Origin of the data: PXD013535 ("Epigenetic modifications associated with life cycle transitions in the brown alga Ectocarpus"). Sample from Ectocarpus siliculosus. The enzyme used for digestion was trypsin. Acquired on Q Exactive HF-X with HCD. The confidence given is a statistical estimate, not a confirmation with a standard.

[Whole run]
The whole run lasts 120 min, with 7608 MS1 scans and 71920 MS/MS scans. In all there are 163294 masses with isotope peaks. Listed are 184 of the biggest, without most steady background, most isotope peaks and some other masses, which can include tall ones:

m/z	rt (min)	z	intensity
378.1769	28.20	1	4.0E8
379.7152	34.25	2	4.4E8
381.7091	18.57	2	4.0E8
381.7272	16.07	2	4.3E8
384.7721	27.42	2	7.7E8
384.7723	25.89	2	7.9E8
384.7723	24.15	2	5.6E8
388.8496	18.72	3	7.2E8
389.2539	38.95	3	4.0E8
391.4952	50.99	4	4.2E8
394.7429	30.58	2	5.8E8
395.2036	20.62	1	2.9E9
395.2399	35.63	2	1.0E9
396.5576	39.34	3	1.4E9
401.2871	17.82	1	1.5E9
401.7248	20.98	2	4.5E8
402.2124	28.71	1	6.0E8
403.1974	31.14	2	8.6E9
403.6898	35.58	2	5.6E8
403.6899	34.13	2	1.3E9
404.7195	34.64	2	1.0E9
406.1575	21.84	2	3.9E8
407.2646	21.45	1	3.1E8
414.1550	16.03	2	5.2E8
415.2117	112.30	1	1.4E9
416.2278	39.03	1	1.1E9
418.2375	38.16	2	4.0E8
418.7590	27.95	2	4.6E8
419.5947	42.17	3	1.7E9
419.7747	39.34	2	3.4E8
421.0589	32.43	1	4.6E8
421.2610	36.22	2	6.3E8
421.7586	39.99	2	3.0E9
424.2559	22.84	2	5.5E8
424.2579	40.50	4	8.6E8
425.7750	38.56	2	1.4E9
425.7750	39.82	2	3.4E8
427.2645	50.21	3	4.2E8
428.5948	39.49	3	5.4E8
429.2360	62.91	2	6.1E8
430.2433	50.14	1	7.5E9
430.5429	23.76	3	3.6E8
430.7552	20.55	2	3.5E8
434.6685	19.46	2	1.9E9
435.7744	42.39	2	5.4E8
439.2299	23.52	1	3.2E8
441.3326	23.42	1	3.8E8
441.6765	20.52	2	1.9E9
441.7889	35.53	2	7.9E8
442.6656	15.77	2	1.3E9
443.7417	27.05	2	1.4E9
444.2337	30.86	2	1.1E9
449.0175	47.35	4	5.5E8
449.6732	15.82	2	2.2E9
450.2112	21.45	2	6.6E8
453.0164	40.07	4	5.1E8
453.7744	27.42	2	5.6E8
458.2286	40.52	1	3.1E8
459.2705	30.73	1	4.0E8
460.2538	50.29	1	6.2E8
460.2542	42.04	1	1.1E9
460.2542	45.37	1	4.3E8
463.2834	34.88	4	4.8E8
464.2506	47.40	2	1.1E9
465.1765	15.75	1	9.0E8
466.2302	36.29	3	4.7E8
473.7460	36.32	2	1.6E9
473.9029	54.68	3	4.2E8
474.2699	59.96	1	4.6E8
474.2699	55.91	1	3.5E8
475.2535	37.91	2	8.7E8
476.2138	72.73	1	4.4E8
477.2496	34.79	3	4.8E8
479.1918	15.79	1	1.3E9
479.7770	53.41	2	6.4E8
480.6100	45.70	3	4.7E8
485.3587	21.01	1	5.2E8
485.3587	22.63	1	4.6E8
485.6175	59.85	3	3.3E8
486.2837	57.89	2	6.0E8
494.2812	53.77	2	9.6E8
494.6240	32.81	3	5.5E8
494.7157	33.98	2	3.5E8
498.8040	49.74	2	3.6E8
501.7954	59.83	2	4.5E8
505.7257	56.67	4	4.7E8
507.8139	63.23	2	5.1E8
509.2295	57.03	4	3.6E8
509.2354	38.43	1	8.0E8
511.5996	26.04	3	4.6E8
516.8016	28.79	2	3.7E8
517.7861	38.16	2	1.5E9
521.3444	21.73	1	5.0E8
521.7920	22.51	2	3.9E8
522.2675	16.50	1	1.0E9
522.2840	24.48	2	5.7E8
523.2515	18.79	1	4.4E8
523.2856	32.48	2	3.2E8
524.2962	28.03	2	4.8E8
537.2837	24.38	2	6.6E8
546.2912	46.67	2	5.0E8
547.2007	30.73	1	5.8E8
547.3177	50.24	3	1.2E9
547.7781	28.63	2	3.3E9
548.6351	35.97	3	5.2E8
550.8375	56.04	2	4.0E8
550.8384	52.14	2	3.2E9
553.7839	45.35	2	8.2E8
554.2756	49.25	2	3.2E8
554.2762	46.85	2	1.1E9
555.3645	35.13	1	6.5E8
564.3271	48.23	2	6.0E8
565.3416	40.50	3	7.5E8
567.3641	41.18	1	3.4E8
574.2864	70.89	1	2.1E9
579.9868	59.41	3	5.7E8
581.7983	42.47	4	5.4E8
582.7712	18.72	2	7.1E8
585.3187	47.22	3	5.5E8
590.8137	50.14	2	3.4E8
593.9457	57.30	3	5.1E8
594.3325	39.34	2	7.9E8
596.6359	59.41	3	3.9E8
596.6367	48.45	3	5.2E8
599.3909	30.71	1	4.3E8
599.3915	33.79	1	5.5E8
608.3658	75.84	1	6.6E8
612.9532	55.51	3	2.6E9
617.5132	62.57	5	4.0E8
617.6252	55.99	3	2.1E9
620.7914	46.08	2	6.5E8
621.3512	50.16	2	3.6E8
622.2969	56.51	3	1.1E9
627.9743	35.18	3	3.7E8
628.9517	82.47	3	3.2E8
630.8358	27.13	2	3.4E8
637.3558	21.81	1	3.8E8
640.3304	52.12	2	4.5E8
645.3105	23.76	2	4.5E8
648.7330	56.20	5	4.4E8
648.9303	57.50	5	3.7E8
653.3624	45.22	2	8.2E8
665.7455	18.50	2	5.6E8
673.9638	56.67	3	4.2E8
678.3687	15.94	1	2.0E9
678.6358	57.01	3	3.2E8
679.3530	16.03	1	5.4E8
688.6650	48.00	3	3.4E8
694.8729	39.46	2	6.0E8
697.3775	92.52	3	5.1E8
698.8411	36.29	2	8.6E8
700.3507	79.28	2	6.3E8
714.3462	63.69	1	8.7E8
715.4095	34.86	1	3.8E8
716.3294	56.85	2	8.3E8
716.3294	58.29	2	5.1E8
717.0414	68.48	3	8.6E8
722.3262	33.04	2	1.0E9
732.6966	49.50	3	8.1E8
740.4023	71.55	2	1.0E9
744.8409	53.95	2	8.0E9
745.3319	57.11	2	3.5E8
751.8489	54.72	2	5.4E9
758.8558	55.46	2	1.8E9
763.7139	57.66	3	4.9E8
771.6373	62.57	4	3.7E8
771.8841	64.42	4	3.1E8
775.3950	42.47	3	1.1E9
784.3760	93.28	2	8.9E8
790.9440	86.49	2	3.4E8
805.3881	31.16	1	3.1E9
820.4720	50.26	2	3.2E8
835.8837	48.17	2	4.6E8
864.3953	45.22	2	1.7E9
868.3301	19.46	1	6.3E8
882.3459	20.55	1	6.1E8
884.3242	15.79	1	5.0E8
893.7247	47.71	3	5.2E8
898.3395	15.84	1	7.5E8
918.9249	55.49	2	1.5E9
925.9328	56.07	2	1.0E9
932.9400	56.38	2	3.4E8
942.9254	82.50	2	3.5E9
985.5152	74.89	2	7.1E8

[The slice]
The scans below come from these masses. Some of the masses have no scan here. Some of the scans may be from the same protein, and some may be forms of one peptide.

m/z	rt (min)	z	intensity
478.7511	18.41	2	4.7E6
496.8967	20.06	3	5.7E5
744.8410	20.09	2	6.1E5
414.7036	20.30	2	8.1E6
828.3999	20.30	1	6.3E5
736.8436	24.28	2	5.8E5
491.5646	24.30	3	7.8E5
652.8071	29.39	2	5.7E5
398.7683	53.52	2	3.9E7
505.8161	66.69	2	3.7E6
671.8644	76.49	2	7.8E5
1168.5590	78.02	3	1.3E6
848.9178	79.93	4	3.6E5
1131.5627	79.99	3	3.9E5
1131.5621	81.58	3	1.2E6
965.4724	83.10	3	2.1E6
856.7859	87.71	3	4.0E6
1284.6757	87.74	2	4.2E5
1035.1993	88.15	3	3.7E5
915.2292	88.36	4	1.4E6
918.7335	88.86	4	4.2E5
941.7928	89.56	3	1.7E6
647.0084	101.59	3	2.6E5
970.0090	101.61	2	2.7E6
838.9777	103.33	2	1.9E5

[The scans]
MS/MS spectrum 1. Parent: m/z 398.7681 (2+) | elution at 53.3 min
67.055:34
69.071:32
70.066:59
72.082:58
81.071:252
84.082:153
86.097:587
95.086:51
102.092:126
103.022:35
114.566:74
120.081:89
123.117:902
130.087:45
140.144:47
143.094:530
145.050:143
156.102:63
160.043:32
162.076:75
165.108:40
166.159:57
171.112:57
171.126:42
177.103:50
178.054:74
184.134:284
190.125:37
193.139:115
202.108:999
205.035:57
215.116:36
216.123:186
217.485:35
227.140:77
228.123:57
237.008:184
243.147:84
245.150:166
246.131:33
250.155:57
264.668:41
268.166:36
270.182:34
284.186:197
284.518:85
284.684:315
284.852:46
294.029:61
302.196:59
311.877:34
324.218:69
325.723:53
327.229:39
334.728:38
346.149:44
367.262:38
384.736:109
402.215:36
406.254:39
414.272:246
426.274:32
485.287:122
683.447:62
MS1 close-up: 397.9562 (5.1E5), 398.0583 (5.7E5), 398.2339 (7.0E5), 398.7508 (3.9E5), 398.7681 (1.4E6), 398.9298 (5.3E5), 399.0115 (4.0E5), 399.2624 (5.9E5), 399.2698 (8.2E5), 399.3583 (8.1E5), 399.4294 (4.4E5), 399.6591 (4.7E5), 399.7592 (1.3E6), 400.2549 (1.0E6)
Candidate: IGVIPGIK, 90%
Fragment ions:
  414.27 y4
  683.45 y7
  171.11 b2
  270.18 b3
  130.09 y1-NH3
  70.07 imm(P)
  72.08 imm(V)
  84.08 imm(K-NH3)
  86.10 imm(L/I)

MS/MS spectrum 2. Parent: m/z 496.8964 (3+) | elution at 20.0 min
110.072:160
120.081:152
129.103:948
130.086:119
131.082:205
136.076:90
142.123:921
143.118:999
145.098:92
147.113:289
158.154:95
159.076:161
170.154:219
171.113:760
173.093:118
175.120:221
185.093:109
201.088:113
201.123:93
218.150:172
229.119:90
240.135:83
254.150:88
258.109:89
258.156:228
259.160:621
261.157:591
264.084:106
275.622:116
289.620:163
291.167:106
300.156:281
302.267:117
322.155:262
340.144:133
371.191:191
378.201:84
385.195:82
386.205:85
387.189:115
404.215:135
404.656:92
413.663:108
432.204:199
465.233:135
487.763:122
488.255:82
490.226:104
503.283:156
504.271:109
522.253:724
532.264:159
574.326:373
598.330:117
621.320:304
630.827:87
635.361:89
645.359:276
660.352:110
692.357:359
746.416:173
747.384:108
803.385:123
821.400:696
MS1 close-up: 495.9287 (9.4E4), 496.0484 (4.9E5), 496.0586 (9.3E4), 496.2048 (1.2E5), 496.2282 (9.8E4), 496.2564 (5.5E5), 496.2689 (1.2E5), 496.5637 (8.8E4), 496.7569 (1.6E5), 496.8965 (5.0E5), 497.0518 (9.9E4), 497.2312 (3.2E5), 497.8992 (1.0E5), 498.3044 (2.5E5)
Candidate: GDHNM(+15.99)ATTAAVQEK, 90%
Fragment ions:
  147.11 y1
  404.22 y3
  503.28 y4
  574.33 y5
  645.36 y6
  746.42 y7
  129.10 y1-H2O
  130.09 y1-NH3
  386.21 y3-H2O
  387.19 y3-NH3
  413.66 b8-H2O^2
  110.07 imm(H)

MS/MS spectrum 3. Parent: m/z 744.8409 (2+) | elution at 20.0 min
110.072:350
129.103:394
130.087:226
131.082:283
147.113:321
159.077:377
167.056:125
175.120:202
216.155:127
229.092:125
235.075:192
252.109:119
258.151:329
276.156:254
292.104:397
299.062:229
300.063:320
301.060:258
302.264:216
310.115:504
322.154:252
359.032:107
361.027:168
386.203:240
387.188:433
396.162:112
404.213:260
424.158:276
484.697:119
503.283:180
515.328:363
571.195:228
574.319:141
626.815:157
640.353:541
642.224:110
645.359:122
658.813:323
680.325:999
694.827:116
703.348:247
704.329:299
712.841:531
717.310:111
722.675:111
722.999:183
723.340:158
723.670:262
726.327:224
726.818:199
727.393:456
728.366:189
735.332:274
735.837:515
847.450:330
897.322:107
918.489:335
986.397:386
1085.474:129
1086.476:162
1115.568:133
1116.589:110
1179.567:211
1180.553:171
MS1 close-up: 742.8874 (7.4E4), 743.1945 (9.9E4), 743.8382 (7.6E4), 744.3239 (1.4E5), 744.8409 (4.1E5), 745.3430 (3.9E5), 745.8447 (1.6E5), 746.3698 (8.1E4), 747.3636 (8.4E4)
Same neutral mass as scan 2, in a different charge state and at about the same time. Shared peaks include that scan's y1, y3, y4, y5 and y6.
Candidate: GDHNM(+15.99)ATTAAVQEK, 99%
Fragment ions:
  147.11 y1
  276.16 y2
  404.21 y3
  503.28 y4
  574.32 y5
  645.36 y6
  847.45 y8
  918.49 y9
  1179.57 y11
  658.81 y12^2
  310.12 b3
  424.16 b4
  571.20 b5
  642.22 b6
  986.40 b10
  1085.47 b11
  129.10 y1-H2O
  130.09 y1-NH3
  386.20 y3-H2O
  387.19 y3-NH3
  1115.57 y11-CH4SO
  626.82 y12-CH4SO^2
  292.10 b3-H2O
  484.70 b10-H2O^2
  396.16 a4
  712.84 precursor-CH4SO^2
  735.84 precursor-H2O^2
  110.07 imm(H)
  1086.48 b11 M+1

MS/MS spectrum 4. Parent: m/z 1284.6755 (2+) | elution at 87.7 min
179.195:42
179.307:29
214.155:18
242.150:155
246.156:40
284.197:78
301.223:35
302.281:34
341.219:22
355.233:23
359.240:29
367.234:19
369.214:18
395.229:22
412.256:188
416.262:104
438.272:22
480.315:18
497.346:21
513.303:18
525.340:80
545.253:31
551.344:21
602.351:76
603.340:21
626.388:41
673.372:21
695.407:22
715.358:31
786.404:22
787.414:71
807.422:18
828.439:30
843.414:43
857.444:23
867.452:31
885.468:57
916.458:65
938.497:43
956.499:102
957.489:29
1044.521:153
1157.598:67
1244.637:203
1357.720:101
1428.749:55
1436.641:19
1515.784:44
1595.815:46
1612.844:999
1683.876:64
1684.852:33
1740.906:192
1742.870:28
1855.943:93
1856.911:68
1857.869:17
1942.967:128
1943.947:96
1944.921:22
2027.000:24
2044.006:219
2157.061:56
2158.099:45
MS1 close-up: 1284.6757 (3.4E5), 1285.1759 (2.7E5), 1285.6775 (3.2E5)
Candidate: AVLQITSDGAPSALSIQENAWGLAR, 99%
Fragment ions:
  246.16 y2
  359.24 y3
  416.26 y4
  602.35 y5
  673.37 y6
  787.41 y7
  916.46 y8
  1044.52 y9
  1157.60 y10
  1244.64 y11
  1357.72 y12
  1428.75 y13
  1515.78 y14
  1612.84 y15
  1683.88 y16
  1740.91 y17
  1855.94 y18
  1942.97 y19
  2044.01 y20
  2157.06 y21
  284.20 b3
  412.26 b4
  525.34 b5
  626.39 b6
  828.44 b8
  885.47 b9
  956.50 b10
  1595.82 y15-NH3
  2027.00 y20-NH3
  395.23 b4-NH3
  695.41 b7-H2O
  867.45 b9-H2O
  938.50 b10-H2O
  497.35 a5
  214.16 internal LQ-CO
  242.15 internal LQ
  341.22 internal VLQ
  355.23 internal LQI
  369.21 internal PSAL

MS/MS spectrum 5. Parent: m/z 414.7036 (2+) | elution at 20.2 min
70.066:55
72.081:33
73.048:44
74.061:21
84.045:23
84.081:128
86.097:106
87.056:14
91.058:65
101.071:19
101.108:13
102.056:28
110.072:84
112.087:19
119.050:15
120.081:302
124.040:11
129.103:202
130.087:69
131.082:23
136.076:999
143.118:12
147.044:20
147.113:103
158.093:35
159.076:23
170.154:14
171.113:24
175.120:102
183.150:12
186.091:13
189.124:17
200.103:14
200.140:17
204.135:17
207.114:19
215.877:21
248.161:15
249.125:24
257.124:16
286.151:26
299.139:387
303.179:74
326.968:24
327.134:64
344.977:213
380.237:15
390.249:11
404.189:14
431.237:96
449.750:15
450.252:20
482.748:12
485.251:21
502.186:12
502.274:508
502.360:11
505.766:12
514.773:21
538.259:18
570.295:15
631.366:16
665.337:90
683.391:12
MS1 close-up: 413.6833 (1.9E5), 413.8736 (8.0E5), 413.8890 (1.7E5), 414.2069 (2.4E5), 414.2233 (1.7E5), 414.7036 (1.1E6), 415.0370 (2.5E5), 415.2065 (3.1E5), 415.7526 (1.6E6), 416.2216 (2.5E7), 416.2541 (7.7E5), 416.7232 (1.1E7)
Candidate: YYAQGAR, 98%
Fragment ions:
  175.12 y1
  303.18 y3
  431.24 y4
  502.27 y5
  665.34 y6
  327.13 b2
  158.09 y1-NH3
  286.15 y3-NH3
  485.25 y5-NH3
  299.14 a2
  200.10 internal AQ
  257.12 internal AQG
  84.05 imm(Q-NH3)
  101.07 imm(Q)
  112.09 imm(R-NH3)
  136.08 imm(Y)

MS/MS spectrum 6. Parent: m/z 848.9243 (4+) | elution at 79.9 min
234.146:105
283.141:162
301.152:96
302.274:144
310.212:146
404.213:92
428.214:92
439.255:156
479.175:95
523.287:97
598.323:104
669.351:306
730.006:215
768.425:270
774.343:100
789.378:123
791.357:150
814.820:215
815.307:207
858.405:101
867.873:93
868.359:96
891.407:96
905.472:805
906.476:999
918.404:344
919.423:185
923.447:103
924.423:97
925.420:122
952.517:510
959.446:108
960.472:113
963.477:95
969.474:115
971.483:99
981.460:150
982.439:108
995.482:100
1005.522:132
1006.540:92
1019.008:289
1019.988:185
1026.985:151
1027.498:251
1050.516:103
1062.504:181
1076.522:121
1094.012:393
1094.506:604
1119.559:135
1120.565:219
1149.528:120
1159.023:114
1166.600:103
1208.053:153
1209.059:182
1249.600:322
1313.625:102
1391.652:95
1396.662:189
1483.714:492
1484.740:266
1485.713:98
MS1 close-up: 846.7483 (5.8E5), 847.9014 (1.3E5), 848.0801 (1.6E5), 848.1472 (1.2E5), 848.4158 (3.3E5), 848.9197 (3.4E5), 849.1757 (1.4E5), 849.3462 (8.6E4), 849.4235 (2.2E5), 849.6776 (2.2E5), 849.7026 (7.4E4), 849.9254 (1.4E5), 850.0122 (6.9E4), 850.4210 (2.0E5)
Candidate: AVQEAGLVPIVEPEILMDGDHNM(+15.99)ATTAAVQEK, 60%; or AVQEAGLVPIVEPEILM(+15.99)DGDHNMATTAAVQEK, 25%
Same sequence; the site is what is uncertain.
Fragment ions under the best match:
  404.21 y3
  867.87 y16^2
  924.42 y17^2
  1094.01 y20^2
  1208.05 y22^2
  428.21 b4
  669.35 b7
  768.43 b8
  1149.53 y21-H2O^2
  1094.51 y20^2 M+1

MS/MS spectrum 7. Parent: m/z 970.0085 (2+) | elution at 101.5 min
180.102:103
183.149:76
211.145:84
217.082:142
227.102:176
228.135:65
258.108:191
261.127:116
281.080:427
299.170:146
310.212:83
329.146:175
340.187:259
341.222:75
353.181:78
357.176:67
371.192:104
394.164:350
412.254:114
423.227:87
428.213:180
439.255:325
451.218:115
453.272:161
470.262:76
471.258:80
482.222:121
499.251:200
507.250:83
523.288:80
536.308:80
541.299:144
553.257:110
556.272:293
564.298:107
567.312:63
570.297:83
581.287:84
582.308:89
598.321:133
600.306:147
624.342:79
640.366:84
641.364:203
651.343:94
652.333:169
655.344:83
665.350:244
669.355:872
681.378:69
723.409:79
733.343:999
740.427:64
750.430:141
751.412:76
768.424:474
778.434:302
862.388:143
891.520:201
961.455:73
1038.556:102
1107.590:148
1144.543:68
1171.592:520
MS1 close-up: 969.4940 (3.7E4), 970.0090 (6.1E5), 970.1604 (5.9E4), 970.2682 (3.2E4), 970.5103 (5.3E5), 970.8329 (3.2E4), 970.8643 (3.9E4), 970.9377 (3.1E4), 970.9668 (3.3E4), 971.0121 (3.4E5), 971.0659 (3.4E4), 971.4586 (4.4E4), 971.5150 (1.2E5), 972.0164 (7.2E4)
Candidate: AVQEAGLVPIVEPEILM(+15.99)D, 99%
Fragment ions:
  281.08 y2
  394.16 y3
  507.25 y4
  733.34 y6
  862.39 y7
  961.46 y8
  1171.59 y10
  299.17 b3
  428.21 b4
  499.25 b5
  556.27 b6
  669.36 b7
  768.42 b8
  217.08 y2-CH4SO
  1107.59 y10-CH4SO
  482.22 b5-NH3
  651.34 b7-H2O
  652.33 b7-NH3
  471.26 a5
  641.36 a7
  740.43 a8
  183.15 internal PI-CO
  211.15 internal PI
  227.10 internal EP
  228.14 internal VQ
  258.11 internal QE
  261.13 internal LM(+15.99)
  310.21 internal LVP
  329.15 internal QEA
  340.19 internal PEI
  357.18 internal VQE
  371.19 internal EAGL
  439.26 internal PIVE
  453.27 internal PEIL
  536.31 internal PIVEP
  600.31 internal PEILM(+15.99)
  665.35 internal PIVEPE

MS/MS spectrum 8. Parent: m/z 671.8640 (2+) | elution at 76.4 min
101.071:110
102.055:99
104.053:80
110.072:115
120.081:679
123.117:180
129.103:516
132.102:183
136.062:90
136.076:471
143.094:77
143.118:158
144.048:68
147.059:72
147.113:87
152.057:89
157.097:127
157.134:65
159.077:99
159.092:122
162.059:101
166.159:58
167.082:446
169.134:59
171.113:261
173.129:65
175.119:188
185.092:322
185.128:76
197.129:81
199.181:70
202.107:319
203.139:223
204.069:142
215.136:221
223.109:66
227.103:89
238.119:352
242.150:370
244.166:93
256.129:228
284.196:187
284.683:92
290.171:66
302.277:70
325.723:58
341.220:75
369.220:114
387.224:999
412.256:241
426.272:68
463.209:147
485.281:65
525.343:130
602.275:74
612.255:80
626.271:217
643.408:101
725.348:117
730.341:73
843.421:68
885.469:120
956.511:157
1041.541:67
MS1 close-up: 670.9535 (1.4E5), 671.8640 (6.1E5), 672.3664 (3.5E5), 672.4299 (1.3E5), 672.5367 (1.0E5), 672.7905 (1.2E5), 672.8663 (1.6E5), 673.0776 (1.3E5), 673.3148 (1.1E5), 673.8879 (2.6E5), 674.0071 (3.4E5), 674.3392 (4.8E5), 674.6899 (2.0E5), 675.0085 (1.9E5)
Relative to scan 4, this peptide measures about 1225.62 Da lighter. The peaks in common include that scan's b3, b4, b5, b9 and b10. Moved by the same mass: that scan's y12 to 132.10 (y1 here), y15 to 387.22 (y4 here).
Candidate: AVLQITSDGAPSAL, 99%
Fragment ions:
  132.10 y1
  203.14 y2
  290.17 y3
  387.22 y4
  171.11 b2
  284.20 b3
  412.26 b4
  525.34 b5
  885.47 b9
  956.51 b10
  185.13 y2-H2O
  143.12 a2
  238.12 internal APS-H2O
  256.13 internal APS
  341.22 internal VLQ
  101.07 imm(Q)

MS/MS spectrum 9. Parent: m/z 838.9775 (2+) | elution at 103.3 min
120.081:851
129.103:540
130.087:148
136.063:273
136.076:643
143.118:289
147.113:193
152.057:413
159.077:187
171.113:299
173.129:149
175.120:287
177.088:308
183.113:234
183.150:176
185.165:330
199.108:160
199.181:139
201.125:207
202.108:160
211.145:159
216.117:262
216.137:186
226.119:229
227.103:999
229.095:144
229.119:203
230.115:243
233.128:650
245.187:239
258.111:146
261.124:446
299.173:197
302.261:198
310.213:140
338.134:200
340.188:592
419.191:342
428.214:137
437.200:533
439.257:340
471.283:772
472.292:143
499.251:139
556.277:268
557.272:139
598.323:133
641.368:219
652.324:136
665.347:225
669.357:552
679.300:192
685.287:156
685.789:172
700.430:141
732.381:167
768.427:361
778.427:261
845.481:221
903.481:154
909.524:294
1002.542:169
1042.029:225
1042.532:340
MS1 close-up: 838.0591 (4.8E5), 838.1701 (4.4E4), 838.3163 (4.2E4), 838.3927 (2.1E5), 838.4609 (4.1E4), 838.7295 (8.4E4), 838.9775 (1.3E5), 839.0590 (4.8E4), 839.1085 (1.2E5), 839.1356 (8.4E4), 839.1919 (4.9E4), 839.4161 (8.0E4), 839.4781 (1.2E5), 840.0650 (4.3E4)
Against scan 7, the neutral mass is about 262.06 Da lighter. Shared peaks include that scan's b3, b4, b5, b6, b7 and b8. Moved by the same mass: scan 7's y4 to 245.19 (y2 here), y6 to 471.28 (y4 here), y10 to 909.52 (y8 here).
Candidate: AVQEAGLVPIVEPEIL, 99%
Fragment ions:
  245.19 y2
  471.28 y4
  909.52 y8
  171.11 b2
  299.17 b3
  428.21 b4
  499.25 b5
  556.28 b6
  669.36 b7
  768.43 b8
  652.32 b7-NH3
  143.12 a2
  641.37 a7
  258.11 internal EAG
  310.21 internal LVP
  340.19 internal PEI
  439.26 internal PIVE
  665.35 internal PIVEPE

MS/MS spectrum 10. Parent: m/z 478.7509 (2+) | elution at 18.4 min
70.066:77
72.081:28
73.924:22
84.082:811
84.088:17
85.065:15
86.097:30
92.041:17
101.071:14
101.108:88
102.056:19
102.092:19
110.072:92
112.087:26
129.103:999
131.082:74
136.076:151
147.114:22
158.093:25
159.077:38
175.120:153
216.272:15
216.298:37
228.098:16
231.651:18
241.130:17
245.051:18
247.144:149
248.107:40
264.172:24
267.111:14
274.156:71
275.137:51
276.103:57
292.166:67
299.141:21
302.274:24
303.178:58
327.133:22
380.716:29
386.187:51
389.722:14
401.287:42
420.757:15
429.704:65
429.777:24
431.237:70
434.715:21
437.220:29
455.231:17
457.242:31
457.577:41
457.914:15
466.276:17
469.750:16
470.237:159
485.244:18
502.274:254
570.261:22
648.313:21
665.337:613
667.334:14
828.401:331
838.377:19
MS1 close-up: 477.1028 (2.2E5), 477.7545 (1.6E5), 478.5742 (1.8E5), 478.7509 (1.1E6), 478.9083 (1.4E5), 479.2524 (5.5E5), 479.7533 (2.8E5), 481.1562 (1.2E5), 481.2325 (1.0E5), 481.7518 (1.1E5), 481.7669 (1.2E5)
Relative to scan 5, this peptide measures about 128.09 Da heavier. The peaks in common include scan 5's y1, y3, y4, y5 and y6. Moved by the same mass: that scan's b2 to 455.23 (b3 here).
Candidate: KYYAQGAR, 99%
Fragment ions:
  175.12 y1
  303.18 y3
  431.24 y4
  502.27 y5
  665.34 y6
  828.40 y7
  292.17 b2
  455.23 b3
  158.09 y1-NH3
  485.24 y5-NH3
  648.31 y6-NH3
  274.16 b2-H2O
  275.14 b2-NH3
  437.22 b3-H2O
  101.11 a1
  264.17 a2
  469.75 precursor-H2O^2
  470.24 precursor-NH3^2
  299.14 internal YY-CO
  327.13 internal YY
  84.08 imm(K-NH3)
  101.07 imm(Q)
  112.09 imm(R-NH3)
  136.08 imm(Y)

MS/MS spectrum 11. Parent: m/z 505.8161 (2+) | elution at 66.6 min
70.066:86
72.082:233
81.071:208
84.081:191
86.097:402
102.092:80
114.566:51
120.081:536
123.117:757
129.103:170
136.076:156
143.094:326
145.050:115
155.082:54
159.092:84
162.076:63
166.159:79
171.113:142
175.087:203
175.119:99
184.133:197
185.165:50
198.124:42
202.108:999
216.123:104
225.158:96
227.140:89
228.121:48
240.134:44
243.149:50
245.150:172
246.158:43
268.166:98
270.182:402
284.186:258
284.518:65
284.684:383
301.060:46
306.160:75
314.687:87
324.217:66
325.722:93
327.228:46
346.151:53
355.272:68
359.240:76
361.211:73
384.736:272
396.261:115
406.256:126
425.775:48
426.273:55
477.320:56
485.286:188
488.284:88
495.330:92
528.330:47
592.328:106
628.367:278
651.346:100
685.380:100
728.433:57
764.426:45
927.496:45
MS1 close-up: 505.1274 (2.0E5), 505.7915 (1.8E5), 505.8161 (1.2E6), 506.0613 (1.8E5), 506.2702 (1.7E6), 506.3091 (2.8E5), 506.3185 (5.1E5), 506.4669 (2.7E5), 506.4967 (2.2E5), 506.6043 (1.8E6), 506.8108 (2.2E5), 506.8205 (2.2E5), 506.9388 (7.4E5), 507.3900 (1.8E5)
Candidate: IGVIPGIKVD, 35%; or another sequence or form, 65%
Fragment ions:
  361.21 y3
  628.37 y6
  314.69 y6^2
  171.11 b2
  270.18 b3
  70.07 imm(P)
  72.08 imm(V)
  84.08 imm(K-NH3)
  86.10 imm(L/I)

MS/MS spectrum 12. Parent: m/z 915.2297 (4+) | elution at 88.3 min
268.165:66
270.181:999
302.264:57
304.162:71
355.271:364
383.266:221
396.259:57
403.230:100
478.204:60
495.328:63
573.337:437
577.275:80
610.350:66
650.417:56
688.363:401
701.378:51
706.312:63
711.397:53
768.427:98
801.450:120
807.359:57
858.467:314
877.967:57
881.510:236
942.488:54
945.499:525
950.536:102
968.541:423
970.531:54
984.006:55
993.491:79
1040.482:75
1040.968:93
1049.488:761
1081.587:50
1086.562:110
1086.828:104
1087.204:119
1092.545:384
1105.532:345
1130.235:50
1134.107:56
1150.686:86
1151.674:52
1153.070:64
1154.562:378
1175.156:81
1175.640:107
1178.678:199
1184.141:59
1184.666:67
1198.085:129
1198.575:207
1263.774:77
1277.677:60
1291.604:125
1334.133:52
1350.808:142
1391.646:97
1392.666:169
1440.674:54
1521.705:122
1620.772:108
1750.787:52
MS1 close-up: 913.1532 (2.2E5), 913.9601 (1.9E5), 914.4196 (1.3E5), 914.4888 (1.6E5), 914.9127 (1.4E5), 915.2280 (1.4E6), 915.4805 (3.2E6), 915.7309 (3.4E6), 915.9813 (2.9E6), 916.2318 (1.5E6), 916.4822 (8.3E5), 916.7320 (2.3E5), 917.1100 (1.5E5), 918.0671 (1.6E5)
Candidate: IGVIPGIKVDTGLSPLPGGHEVETWC(+57.02)SGLDGLVER, 99%
Fragment ions:
  304.16 y2
  403.23 y3
  573.34 y5
  688.36 y6
  801.45 y7
  858.47 y8
  945.50 y9
  1105.53 y10
  1291.60 y11
  1392.67 y12
  1521.71 y13
  1620.77 y14
  1049.49 y19^2
  1154.56 y21^2
  1198.09 y22^2
  1092.55 y31^3
  1130.24 y32^3
  270.18 b3
  383.27 b4
  650.42 b7
  1150.69 b12
  1263.77 b13
  1350.81 b14
  1184.14 b24^2
  1040.48 y19-H2O^2
  1040.97 y19-NH3^2
  1175.16 b24-H2O^2
  1175.64 b24-NH3^2
  355.27 a4
  268.17 internal IPG
  396.26 internal PGIK
  478.20 internal PGGHE
  495.33 internal PGIKV
  577.28 internal PGGHEV

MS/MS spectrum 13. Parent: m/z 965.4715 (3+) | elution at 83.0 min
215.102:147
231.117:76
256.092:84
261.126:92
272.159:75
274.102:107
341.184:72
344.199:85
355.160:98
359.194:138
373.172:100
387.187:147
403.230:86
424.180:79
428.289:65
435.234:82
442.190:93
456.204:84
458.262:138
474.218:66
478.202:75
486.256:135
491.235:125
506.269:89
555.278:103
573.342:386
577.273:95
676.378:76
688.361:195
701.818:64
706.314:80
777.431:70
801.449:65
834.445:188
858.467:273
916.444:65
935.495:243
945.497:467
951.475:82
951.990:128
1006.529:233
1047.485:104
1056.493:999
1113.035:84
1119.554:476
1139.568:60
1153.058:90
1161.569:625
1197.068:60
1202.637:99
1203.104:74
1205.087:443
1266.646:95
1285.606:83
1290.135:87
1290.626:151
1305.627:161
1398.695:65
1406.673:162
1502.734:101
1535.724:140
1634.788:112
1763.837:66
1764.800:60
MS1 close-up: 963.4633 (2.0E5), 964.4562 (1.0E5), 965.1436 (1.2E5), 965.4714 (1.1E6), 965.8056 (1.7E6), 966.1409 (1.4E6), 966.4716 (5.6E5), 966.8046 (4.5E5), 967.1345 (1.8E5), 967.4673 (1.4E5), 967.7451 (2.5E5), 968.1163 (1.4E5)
Compared with scan 12, the neutral mass is about 763.50 Da lighter. The peaks in common include scan 12's y3, y5, y6, y7, y8 and y9.
Candidate: VDTGLSPLPGGHEVE(+14.02)TWC(+57.02)SGLDGLVER, 98%
Fragment ions:
  403.23 y3
  573.34 y5
  688.36 y6
  801.45 y7
  858.47 y8
  945.50 y9
  1535.72 y13
  1634.79 y14
  1763.84 y15
  1056.49 y19^2
  1113.04 y20^2
  1161.57 y21^2
  1205.09 y22^2
  1290.14 y24^2
  215.10 b2
  373.17 b4
  486.26 b5
  1502.73 b15
  1047.49 b20^2
  1153.06 y21-NH3^2
  355.16 b4-H2O
  555.28 b6-H2O
  458.26 a5
  256.09 internal DTG-H2O
  272.16 internal TGL
  274.10 internal DTG
  359.19 internal TGLS
  387.19 internal DTGL
  478.20 internal PGGHE
  577.27 internal PGGHEV
  1290.63 y24^2 M+1
Probably co-isolated: VMLM(+15.99)PEDKPETDLIM(+15.99)IATGTGIAPYR, charge 3, m/z 965.48; its peaks: b2 231.12, b3 344.20, y3 435.23, b4 491.24, y4 506.27, y6 676.38, y7 777.43, y8 834.45, y9 935.50, y10 1006.53, y12 1266.65

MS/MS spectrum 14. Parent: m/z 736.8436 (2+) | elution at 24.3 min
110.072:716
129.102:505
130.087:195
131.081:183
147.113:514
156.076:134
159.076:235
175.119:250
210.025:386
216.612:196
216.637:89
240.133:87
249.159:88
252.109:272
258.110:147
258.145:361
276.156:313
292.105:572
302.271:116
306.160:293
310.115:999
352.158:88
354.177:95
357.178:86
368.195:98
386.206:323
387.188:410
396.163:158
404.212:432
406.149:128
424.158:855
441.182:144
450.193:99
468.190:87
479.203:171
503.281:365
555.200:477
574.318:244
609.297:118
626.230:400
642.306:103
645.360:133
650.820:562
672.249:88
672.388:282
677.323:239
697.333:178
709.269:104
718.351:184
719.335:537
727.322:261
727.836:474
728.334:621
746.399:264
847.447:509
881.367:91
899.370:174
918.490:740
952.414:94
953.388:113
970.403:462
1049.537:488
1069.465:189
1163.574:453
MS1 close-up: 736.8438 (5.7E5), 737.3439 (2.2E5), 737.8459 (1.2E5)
Relative to scan 3, the neutral mass is about 15.99 Da lighter. The peaks in common include that scan's y1, y2, y3, y4, y5, y6, y8 and y9. Moved by the same mass: that scan's b5 to 555.20, b6 to 626.23, b10 to 970.40, b11 to 1069.47, y11 to 1163.57.
Candidate: GDHNMATTAAVQEK, 99%
Fragment ions:
  147.11 y1
  276.16 y2
  404.21 y3
  503.28 y4
  574.32 y5
  645.36 y6
  746.40 y7
  847.45 y8
  918.49 y9
  1049.54 y10
  1163.57 y11
  650.82 y12^2
  310.12 b3
  424.16 b4
  555.20 b5
  626.23 b6
  899.37 b9
  450.19 b9^2
  970.40 b10
  1069.47 b11
  129.10 y1-H2O
  130.09 y1-NH3
  258.15 y2-H2O
  386.21 y3-H2O
  387.19 y3-NH3
  642.31 y12-NH3^2
  292.11 b3-H2O
  406.15 b4-H2O
  709.27 b7-H2O
  881.37 b9-H2O
  441.18 b9-H2O^2
  953.39 b10-NH3
  396.16 a4
  727.84 precursor-H2O^2
  728.33 precursor-NH3^2
  252.11 internal HN
  258.11 internal QE
  357.18 internal VQE
  110.07 imm(H)

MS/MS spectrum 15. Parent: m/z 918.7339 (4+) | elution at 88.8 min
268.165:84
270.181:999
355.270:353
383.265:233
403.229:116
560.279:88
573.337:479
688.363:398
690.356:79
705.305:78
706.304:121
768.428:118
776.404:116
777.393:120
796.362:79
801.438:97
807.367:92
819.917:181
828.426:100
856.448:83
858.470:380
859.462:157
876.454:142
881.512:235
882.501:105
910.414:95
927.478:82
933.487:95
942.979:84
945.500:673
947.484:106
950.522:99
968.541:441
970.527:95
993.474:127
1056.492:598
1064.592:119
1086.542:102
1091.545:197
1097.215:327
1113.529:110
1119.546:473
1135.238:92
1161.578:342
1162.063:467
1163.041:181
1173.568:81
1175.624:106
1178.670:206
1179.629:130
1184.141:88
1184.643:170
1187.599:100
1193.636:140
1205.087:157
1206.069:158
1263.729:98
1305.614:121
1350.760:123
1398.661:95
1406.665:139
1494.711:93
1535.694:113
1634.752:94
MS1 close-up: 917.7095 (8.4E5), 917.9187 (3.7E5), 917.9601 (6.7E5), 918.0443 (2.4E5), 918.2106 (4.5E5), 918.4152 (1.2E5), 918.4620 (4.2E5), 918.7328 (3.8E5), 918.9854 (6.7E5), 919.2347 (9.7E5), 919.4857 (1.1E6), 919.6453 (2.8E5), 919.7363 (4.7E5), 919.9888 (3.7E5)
Candidate: IGVIPGIKVDTGLSPLPGGHEVE(+14.02)TWC(+57.02)SGLDGLVER, 45%; or IGVIPGIK(+14.02)VDTGLSPLPGGHEVETWC(+57.02)SGLDGLVER, 20%; or IGVIPGIKVDTGLSPLPGGHE(+14.02)VETWC(+57.02)SGLDGLVER, 20%
Same sequence; the site is what is uncertain.
Fragment ions under the best match:
  403.23 y3
  573.34 y5
  688.36 y6
  801.44 y7
  858.47 y8
  945.50 y9
  1535.69 y13
  1056.49 y19^2
  1161.58 y21^2
  1205.09 y22^2
  1097.22 y31^3
  270.18 b3
  383.27 b4
  927.48 y9-H2O
  355.27 a4
  268.17 internal IPG

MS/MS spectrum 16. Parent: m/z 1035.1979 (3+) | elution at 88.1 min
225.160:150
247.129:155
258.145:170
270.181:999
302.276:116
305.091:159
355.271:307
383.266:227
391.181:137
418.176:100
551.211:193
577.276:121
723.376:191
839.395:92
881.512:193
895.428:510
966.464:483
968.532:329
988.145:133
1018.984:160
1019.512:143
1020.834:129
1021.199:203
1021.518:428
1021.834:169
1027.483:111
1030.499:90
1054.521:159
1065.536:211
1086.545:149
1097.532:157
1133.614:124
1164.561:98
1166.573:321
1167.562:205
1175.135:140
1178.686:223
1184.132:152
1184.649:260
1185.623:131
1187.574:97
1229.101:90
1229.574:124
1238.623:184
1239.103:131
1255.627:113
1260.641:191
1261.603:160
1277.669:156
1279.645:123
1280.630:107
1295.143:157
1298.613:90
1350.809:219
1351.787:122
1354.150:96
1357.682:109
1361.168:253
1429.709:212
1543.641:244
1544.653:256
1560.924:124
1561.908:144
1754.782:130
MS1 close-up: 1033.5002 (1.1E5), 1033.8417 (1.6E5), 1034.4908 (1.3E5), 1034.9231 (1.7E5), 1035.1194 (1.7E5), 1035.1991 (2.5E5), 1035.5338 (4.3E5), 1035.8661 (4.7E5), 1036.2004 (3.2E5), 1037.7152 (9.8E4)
Compared with scan 12, this peptide measures about 554.32 Da lighter. The peaks in common include scan 12's b3, b4, b14 and b24^2. Shifted by that mass: scan 12's y7 to 247.13 (y2 here), y9 to 391.18 (y4 here), y10 to 551.21 (y5 here).
Candidate: IGVIPGIKVDTGLSPLPGGHEVETWC(+57.02)SGLD, 90%
Fragment ions:
  247.13 y2
  391.18 y4
  551.21 y5
  1543.64 y14
  1361.17 y26^2
  270.18 b3
  383.27 b4
  1350.81 b14
  1560.92 b16
  1133.61 b23^2
  1184.13 b24^2
  1175.14 b24-H2O^2
  355.27 a4
  258.15 internal GLS
  305.09 internal C(+57.02)SG
  418.18 internal C(+57.02)SGL
  577.28 internal PGGHEV
  1544.65 y14 M+1

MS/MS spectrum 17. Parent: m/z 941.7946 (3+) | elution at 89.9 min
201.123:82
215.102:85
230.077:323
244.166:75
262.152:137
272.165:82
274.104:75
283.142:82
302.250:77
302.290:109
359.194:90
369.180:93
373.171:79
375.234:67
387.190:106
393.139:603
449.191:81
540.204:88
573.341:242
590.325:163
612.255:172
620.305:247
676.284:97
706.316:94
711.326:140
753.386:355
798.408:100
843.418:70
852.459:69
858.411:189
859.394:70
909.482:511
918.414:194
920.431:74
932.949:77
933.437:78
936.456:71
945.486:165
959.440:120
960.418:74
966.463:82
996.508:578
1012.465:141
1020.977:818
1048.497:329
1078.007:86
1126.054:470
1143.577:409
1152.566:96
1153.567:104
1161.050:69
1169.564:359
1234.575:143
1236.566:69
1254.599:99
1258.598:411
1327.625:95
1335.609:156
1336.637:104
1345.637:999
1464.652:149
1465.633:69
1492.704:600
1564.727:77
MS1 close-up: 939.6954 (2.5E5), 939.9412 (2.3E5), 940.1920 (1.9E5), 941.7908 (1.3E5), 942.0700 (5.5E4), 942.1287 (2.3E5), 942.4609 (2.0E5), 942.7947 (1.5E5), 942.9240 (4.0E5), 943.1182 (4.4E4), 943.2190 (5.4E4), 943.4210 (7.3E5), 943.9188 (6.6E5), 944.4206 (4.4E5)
Relative to scan 13, the neutral mass is about 71.03 Da lighter. Recurring here: scan 13's b2, b4, y5 and y9. Moved by the same mass, divided by the ion's charge: that scan's y19^2 to 1020.98, y21^2 to 1126.05, y22^2 to 1169.56, y24^2 to 1254.60.
Candidate: VDTGLSPLPGGHEVETWCSGLDGLVER, 90%
Fragment ions:
  573.34 y5
  945.49 y9
  1048.50 y10
  1234.58 y11
  1464.65 y13
  1020.98 y19^2
  1126.05 y21^2
  1169.56 y22^2
  1254.60 y24^2
  215.10 b2
  373.17 b4
  1012.47 y19-NH3^2
  1161.05 y22-NH3^2
  274.10 internal DTG
  359.19 internal TGLS
  387.19 internal DTGL

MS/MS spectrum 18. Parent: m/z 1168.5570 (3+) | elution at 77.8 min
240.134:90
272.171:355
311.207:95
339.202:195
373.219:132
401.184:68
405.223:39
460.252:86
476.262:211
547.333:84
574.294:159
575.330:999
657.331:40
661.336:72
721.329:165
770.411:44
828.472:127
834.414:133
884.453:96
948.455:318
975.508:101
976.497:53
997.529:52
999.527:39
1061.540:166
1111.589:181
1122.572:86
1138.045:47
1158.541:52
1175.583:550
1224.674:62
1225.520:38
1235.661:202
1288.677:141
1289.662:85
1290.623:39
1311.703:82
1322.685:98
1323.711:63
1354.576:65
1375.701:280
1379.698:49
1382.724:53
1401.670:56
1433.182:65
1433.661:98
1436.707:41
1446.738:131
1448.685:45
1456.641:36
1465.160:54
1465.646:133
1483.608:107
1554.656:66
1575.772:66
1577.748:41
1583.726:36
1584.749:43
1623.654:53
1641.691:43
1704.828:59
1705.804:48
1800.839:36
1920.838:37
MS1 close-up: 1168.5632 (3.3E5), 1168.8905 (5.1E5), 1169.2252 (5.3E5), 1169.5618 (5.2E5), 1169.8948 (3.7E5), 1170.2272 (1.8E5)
Candidate: HVPAAVPGVM(+31.99)FLSGGMSEEEASINLNLM(+15.99)NSTPR, 50%; or HVPAAVPGVMFLSGGM(+31.99)SEEEASINLNLM(+15.99)NSTPR, 35%; or another sequence or form, 15%
Same sequence; the site is what is uncertain.
Fragment ions under the best match:
  272.17 y2
  373.22 y3
  460.25 y4
  574.29 y5
  721.33 y6
  834.41 y7
  948.46 y8
  1061.54 y9
  1175.58 y10
  1288.68 y11
  1375.70 y12
  1446.74 y13
  1575.77 y14
  1704.83 y15
  1465.16 y27^2
  405.22 b4
  476.26 b5
  575.33 b6
  828.47 b9
  657.33 y6-CH4SO
  770.41 y7-CH4SO
  884.45 y8-CH4SO
  1111.59 y10-CH4SO
  1224.67 y11-CH4SO
  1311.70 y12-CH4SO
  1433.18 y27-CH4SO^2
  547.33 a6
  240.13 internal PAA
  339.20 internal VPAA

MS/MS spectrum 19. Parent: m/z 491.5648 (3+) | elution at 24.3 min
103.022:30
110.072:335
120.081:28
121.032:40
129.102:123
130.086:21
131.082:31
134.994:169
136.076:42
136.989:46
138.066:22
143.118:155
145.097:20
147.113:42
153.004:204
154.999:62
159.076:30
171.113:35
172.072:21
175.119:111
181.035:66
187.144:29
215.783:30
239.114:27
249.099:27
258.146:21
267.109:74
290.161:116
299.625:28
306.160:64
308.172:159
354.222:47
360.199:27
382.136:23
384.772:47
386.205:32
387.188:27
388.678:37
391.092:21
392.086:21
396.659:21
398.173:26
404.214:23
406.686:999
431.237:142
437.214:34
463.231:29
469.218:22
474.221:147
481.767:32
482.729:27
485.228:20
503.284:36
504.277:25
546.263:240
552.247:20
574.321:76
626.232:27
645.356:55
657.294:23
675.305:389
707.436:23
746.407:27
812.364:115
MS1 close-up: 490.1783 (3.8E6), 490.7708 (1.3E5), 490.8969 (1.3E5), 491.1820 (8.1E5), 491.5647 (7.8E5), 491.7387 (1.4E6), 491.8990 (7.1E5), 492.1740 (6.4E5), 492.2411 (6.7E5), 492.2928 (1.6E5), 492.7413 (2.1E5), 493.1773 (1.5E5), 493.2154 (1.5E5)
Same neutral mass as scan 14, in a different charge state and at about the same time. The peaks in common include scan 14's b6, y1, y3, y4, y5, y6 and y7.
Candidate: GDHNMATTAAVQEK, 90%
Fragment ions:
  147.11 y1
  404.21 y3
  503.28 y4
  574.32 y5
  645.36 y6
  746.41 y7
  626.23 b6
  129.10 y1-H2O
  130.09 y1-NH3
  258.15 y2-H2O
  386.21 y3-H2O
  387.19 y3-NH3
  110.07 imm(H)

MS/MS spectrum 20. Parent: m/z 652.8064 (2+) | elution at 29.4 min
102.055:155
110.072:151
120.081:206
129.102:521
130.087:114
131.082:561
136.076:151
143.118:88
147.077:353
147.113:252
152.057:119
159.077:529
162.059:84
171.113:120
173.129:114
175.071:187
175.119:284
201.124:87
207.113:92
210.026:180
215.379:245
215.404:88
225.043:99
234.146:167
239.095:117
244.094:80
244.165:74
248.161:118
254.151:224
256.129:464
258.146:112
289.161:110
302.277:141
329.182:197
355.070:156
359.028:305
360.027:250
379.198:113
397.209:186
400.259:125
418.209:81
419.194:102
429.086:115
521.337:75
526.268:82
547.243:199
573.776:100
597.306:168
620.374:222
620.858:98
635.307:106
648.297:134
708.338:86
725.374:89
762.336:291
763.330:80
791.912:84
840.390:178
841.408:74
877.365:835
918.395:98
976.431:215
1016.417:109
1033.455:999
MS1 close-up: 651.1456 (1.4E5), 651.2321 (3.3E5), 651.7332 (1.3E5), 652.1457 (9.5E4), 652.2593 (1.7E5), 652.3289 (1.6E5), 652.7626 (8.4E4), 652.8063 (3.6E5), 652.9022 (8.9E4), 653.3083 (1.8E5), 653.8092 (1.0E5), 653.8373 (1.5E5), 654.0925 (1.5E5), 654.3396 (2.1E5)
Candidate: ASIGVDNTEENR, 99%
Fragment ions:
  175.12 y1
  289.16 y2
  418.21 y3
  547.24 y4
  648.30 y5
  762.34 y6
  877.37 y7
  976.43 y8
  1033.46 y9
  573.78 y10^2
  159.08 b2
  329.18 b4
  1016.42 y9-NH3
  254.15 b3-H2O
  131.08 a2
  244.17 a3
  143.12 internal IG-CO
  171.11 internal IG
  173.13 internal SI-CO
  201.12 internal SI
  244.09 internal EN
  258.15 internal SIG
  102.06 imm(E)

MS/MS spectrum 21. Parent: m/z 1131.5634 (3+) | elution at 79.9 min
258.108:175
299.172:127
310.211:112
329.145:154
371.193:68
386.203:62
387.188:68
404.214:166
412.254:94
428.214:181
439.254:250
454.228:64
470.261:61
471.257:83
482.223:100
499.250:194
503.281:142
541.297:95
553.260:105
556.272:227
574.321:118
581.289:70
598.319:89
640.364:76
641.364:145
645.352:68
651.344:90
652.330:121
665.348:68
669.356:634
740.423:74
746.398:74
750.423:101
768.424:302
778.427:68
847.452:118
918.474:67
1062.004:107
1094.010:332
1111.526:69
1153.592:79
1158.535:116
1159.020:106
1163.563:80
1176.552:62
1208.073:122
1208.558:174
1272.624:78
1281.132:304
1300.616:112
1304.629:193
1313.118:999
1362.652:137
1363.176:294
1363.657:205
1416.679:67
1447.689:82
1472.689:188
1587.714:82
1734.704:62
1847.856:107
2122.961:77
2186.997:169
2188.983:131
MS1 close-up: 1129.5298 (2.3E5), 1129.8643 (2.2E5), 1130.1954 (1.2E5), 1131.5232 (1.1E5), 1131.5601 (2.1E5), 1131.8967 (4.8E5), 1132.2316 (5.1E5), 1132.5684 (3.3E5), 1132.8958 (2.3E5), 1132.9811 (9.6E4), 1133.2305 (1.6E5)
Compared with scan 7, the neutral mass is about 1453.67 Da heavier. The peaks in common include scan 7's b3, b4, b5, b6, b7 and b8. Moved by the same mass: scan 7's y3 to 1847.86 (y17 here), y6 to 2187.00 (y20 here).
Candidate: AVQEAGLVPIVEPEILM(+15.99)DGDHNMATTAAVQEK, 99%
Fragment ions:
  404.21 y3
  503.28 y4
  574.32 y5
  645.35 y6
  746.40 y7
  847.45 y8
  918.47 y9
  1163.56 y11
  1300.62 y12
  1472.69 y14
  1587.71 y15
  1847.86 y17
  2187.00 y20
  1094.01 y20^2
  1158.54 y21^2
  1208.07 y22^2
  1313.12 y24^2
  1362.65 y25^2
  1447.69 y27^2
  299.17 b3
  428.21 b4
  499.25 b5
  556.27 b6
  669.36 b7
  768.42 b8
  386.20 y3-H2O
  387.19 y3-NH3
  1062.00 y20-CH4SO^2
  1281.13 y24-CH4SO^2
  1304.63 y24-NH3^2
  482.22 b5-NH3
  651.34 b7-H2O
  652.33 b7-NH3
  750.42 b8-H2O
  471.26 a5
  641.36 a7
  258.11 internal QE
  310.21 internal LVP
  329.15 internal QEA
  371.19 internal EAGL
  439.25 internal PIVE
  665.35 internal PIVEPE

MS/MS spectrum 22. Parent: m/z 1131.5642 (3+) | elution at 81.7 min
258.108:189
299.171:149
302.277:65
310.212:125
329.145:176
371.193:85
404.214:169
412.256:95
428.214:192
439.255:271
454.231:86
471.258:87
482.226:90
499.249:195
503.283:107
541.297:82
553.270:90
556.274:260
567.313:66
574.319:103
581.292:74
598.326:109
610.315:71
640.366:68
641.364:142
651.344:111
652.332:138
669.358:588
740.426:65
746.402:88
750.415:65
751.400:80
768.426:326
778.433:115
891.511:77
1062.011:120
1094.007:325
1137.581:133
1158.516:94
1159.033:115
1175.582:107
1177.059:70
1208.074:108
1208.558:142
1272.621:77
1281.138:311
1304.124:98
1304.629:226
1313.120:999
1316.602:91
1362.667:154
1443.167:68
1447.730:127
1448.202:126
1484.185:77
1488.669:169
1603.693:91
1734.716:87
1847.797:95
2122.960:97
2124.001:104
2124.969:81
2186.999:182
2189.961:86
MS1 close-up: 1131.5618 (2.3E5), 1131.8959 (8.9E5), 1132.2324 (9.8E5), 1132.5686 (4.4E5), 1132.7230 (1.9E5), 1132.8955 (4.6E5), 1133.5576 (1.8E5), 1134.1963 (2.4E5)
The same precursor as scan 21, but 2 min later. A modification may sit on another residue here, which would move the fragments between the two sites. The peaks in common include scan 21's y5, y7, y20, y20^2, y21^2, y22^2, y24^2 and y25^2.
Candidate: AVQEAGLVPIVEPEILMDGDHNM(+15.99)ATTAAVQEK, 99%
Fragment ions:
  404.21 y3
  503.28 y4
  574.32 y5
  746.40 y7
  1316.60 y12
  1488.67 y14
  1603.69 y15
  1734.72 y16
  1847.80 y17
  2187.00 y20
  1094.01 y20^2
  1158.52 y21^2
  1208.07 y22^2
  1313.12 y24^2
  1362.67 y25^2
  1447.73 y27^2
  299.17 b3
  428.21 b4
  499.25 b5
  556.27 b6
  669.36 b7
  768.43 b8
  581.29 y11-H2O^2
  1062.01 y20-CH4SO^2
  1281.14 y24-CH4SO^2
  1304.12 y24-H2O^2
  1304.63 y24-NH3^2
  482.23 b5-NH3
  651.34 b7-H2O
  652.33 b7-NH3
  750.42 b8-H2O
  751.40 b8-NH3
  471.26 a5
  641.36 a7
  740.43 a8
  258.11 internal QE
  310.21 internal LVP
  329.15 internal QEA
  371.19 internal EAGL
  439.26 internal PIVE

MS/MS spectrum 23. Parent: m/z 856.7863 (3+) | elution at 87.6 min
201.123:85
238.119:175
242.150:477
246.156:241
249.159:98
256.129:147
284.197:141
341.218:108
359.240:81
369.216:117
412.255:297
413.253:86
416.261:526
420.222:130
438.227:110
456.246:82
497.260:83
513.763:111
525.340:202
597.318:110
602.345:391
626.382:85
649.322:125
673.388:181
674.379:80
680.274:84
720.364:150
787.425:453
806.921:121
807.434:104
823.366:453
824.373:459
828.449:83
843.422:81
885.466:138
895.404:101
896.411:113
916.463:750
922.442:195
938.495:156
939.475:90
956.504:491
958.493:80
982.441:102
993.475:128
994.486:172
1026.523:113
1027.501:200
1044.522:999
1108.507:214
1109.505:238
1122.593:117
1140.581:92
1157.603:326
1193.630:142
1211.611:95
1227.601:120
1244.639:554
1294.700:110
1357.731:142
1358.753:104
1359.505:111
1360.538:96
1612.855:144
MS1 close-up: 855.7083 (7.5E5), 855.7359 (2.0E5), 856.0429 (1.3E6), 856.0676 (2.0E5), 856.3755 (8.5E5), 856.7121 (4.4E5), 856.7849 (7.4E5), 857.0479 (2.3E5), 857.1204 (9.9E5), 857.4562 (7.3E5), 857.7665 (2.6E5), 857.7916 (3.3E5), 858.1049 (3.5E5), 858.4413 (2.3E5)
The same neutral mass as scan 4, at another charge and at about the same time. Recurring here: scan 4's y5, y7, y8, y9, y10, y11, y12 and y15.
Candidate: AVLQITSDGAPSALSIQENAWGLAR, 99%
Fragment ions:
  246.16 y2
  359.24 y3
  416.26 y4
  602.35 y5
  787.43 y7
  916.46 y8
  1044.52 y9
  1157.60 y10
  1244.64 y11
  1357.73 y12
  1612.86 y15
  806.92 y15^2
  284.20 b3
  412.26 b4
  525.34 b5
  626.38 b6
  828.45 b8
  885.47 b9
  956.50 b10
  1140.58 b12
  1026.52 y9-H2O
  1027.50 y9-NH3
  513.76 y9-H2O^2
  1227.60 y11-NH3
  938.50 b10-H2O
  939.48 b10-NH3
  1122.59 b12-H2O
  1193.63 b13-H2O
  201.12 internal LS
  238.12 internal APS-H2O
  242.15 internal LQ
  256.13 internal APS
  341.22 internal VLQ
  369.22 internal PSAL
  456.25 internal PSALS

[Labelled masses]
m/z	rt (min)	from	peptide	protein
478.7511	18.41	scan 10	KYYAQGAR	FBA1
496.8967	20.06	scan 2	GDHNM(+15.99)ATTAAVQEK	FBA1
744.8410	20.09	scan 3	GDHNM(+15.99)ATTAAVQEK	FBA1
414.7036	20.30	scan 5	YYAQGAR	FBA1
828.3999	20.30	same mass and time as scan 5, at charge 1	YYAQGAR	FBA1
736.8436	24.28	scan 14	GDHNMATTAAVQEK	FBA1
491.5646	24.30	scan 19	GDHNMATTAAVQEK	FBA1
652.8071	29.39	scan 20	ASIGVDNTEENR	FBA1
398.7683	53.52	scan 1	IGVIPGIK	FBA1
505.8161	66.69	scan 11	IGVIPGIKVD (only a guess)	FBA1, if the peptide is right
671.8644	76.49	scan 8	AVLQITSDGAPSAL	FBA1
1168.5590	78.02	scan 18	HVPAAVPGVM(+31.99)FLSGGMSEEEASINLNLM(+15.99)NSTPR (site uncertain)	FBA1
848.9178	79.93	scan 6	AVQEAGLVPIVEPEILMDGDHNM(+15.99)ATTAAVQEK (site uncertain)	FBA1
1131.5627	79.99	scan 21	AVQEAGLVPIVEPEILM(+15.99)DGDHNMATTAAVQEK	FBA1
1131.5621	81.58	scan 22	AVQEAGLVPIVEPEILMDGDHNM(+15.99)ATTAAVQEK	FBA1
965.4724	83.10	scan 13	VDTGLSPLPGGHEVE(+14.02)TWC(+57.02)SGLDGLVER	FBA1
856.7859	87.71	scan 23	AVLQITSDGAPSALSIQENAWGLAR	FBA1
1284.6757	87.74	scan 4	AVLQITSDGAPSALSIQENAWGLAR	FBA1
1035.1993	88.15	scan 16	IGVIPGIKVDTGLSPLPGGHEVETWC(+57.02)SGLD	FBA1
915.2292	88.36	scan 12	IGVIPGIKVDTGLSPLPGGHEVETWC(+57.02)SGLDGLVER	FBA1
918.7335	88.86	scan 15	IGVIPGIKVDTGLSPLPGGHEVE(+14.02)TWC(+57.02)SGLDGLVER (site uncertain)	FBA1
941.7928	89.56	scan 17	VDTGLSPLPGGHEVETWCSGLDGLVER	FBA1
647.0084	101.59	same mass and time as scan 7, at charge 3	AVQEAGLVPIVEPEILM(+15.99)D	FBA1
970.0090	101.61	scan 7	AVQEAGLVPIVEPEILM(+15.99)D	FBA1
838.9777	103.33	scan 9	AVQEAGLVPIVEPEIL	FBA1

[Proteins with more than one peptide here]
- Scans 1, 2, 3, 4, 5, 6, 7, 8, 9, 10, 12, 13, 14, 15, 16, 17, 18, 19, 20, 21, 22 and 23: 14 peptides of Fructose-bisphosphate aldolase (FBA1, D7FNZ9). These scans cover residues 79-90, 134-168, 171-178, 184-208, 212-243 and 295-327 of its 397 residues. Scan 11 may belong here too.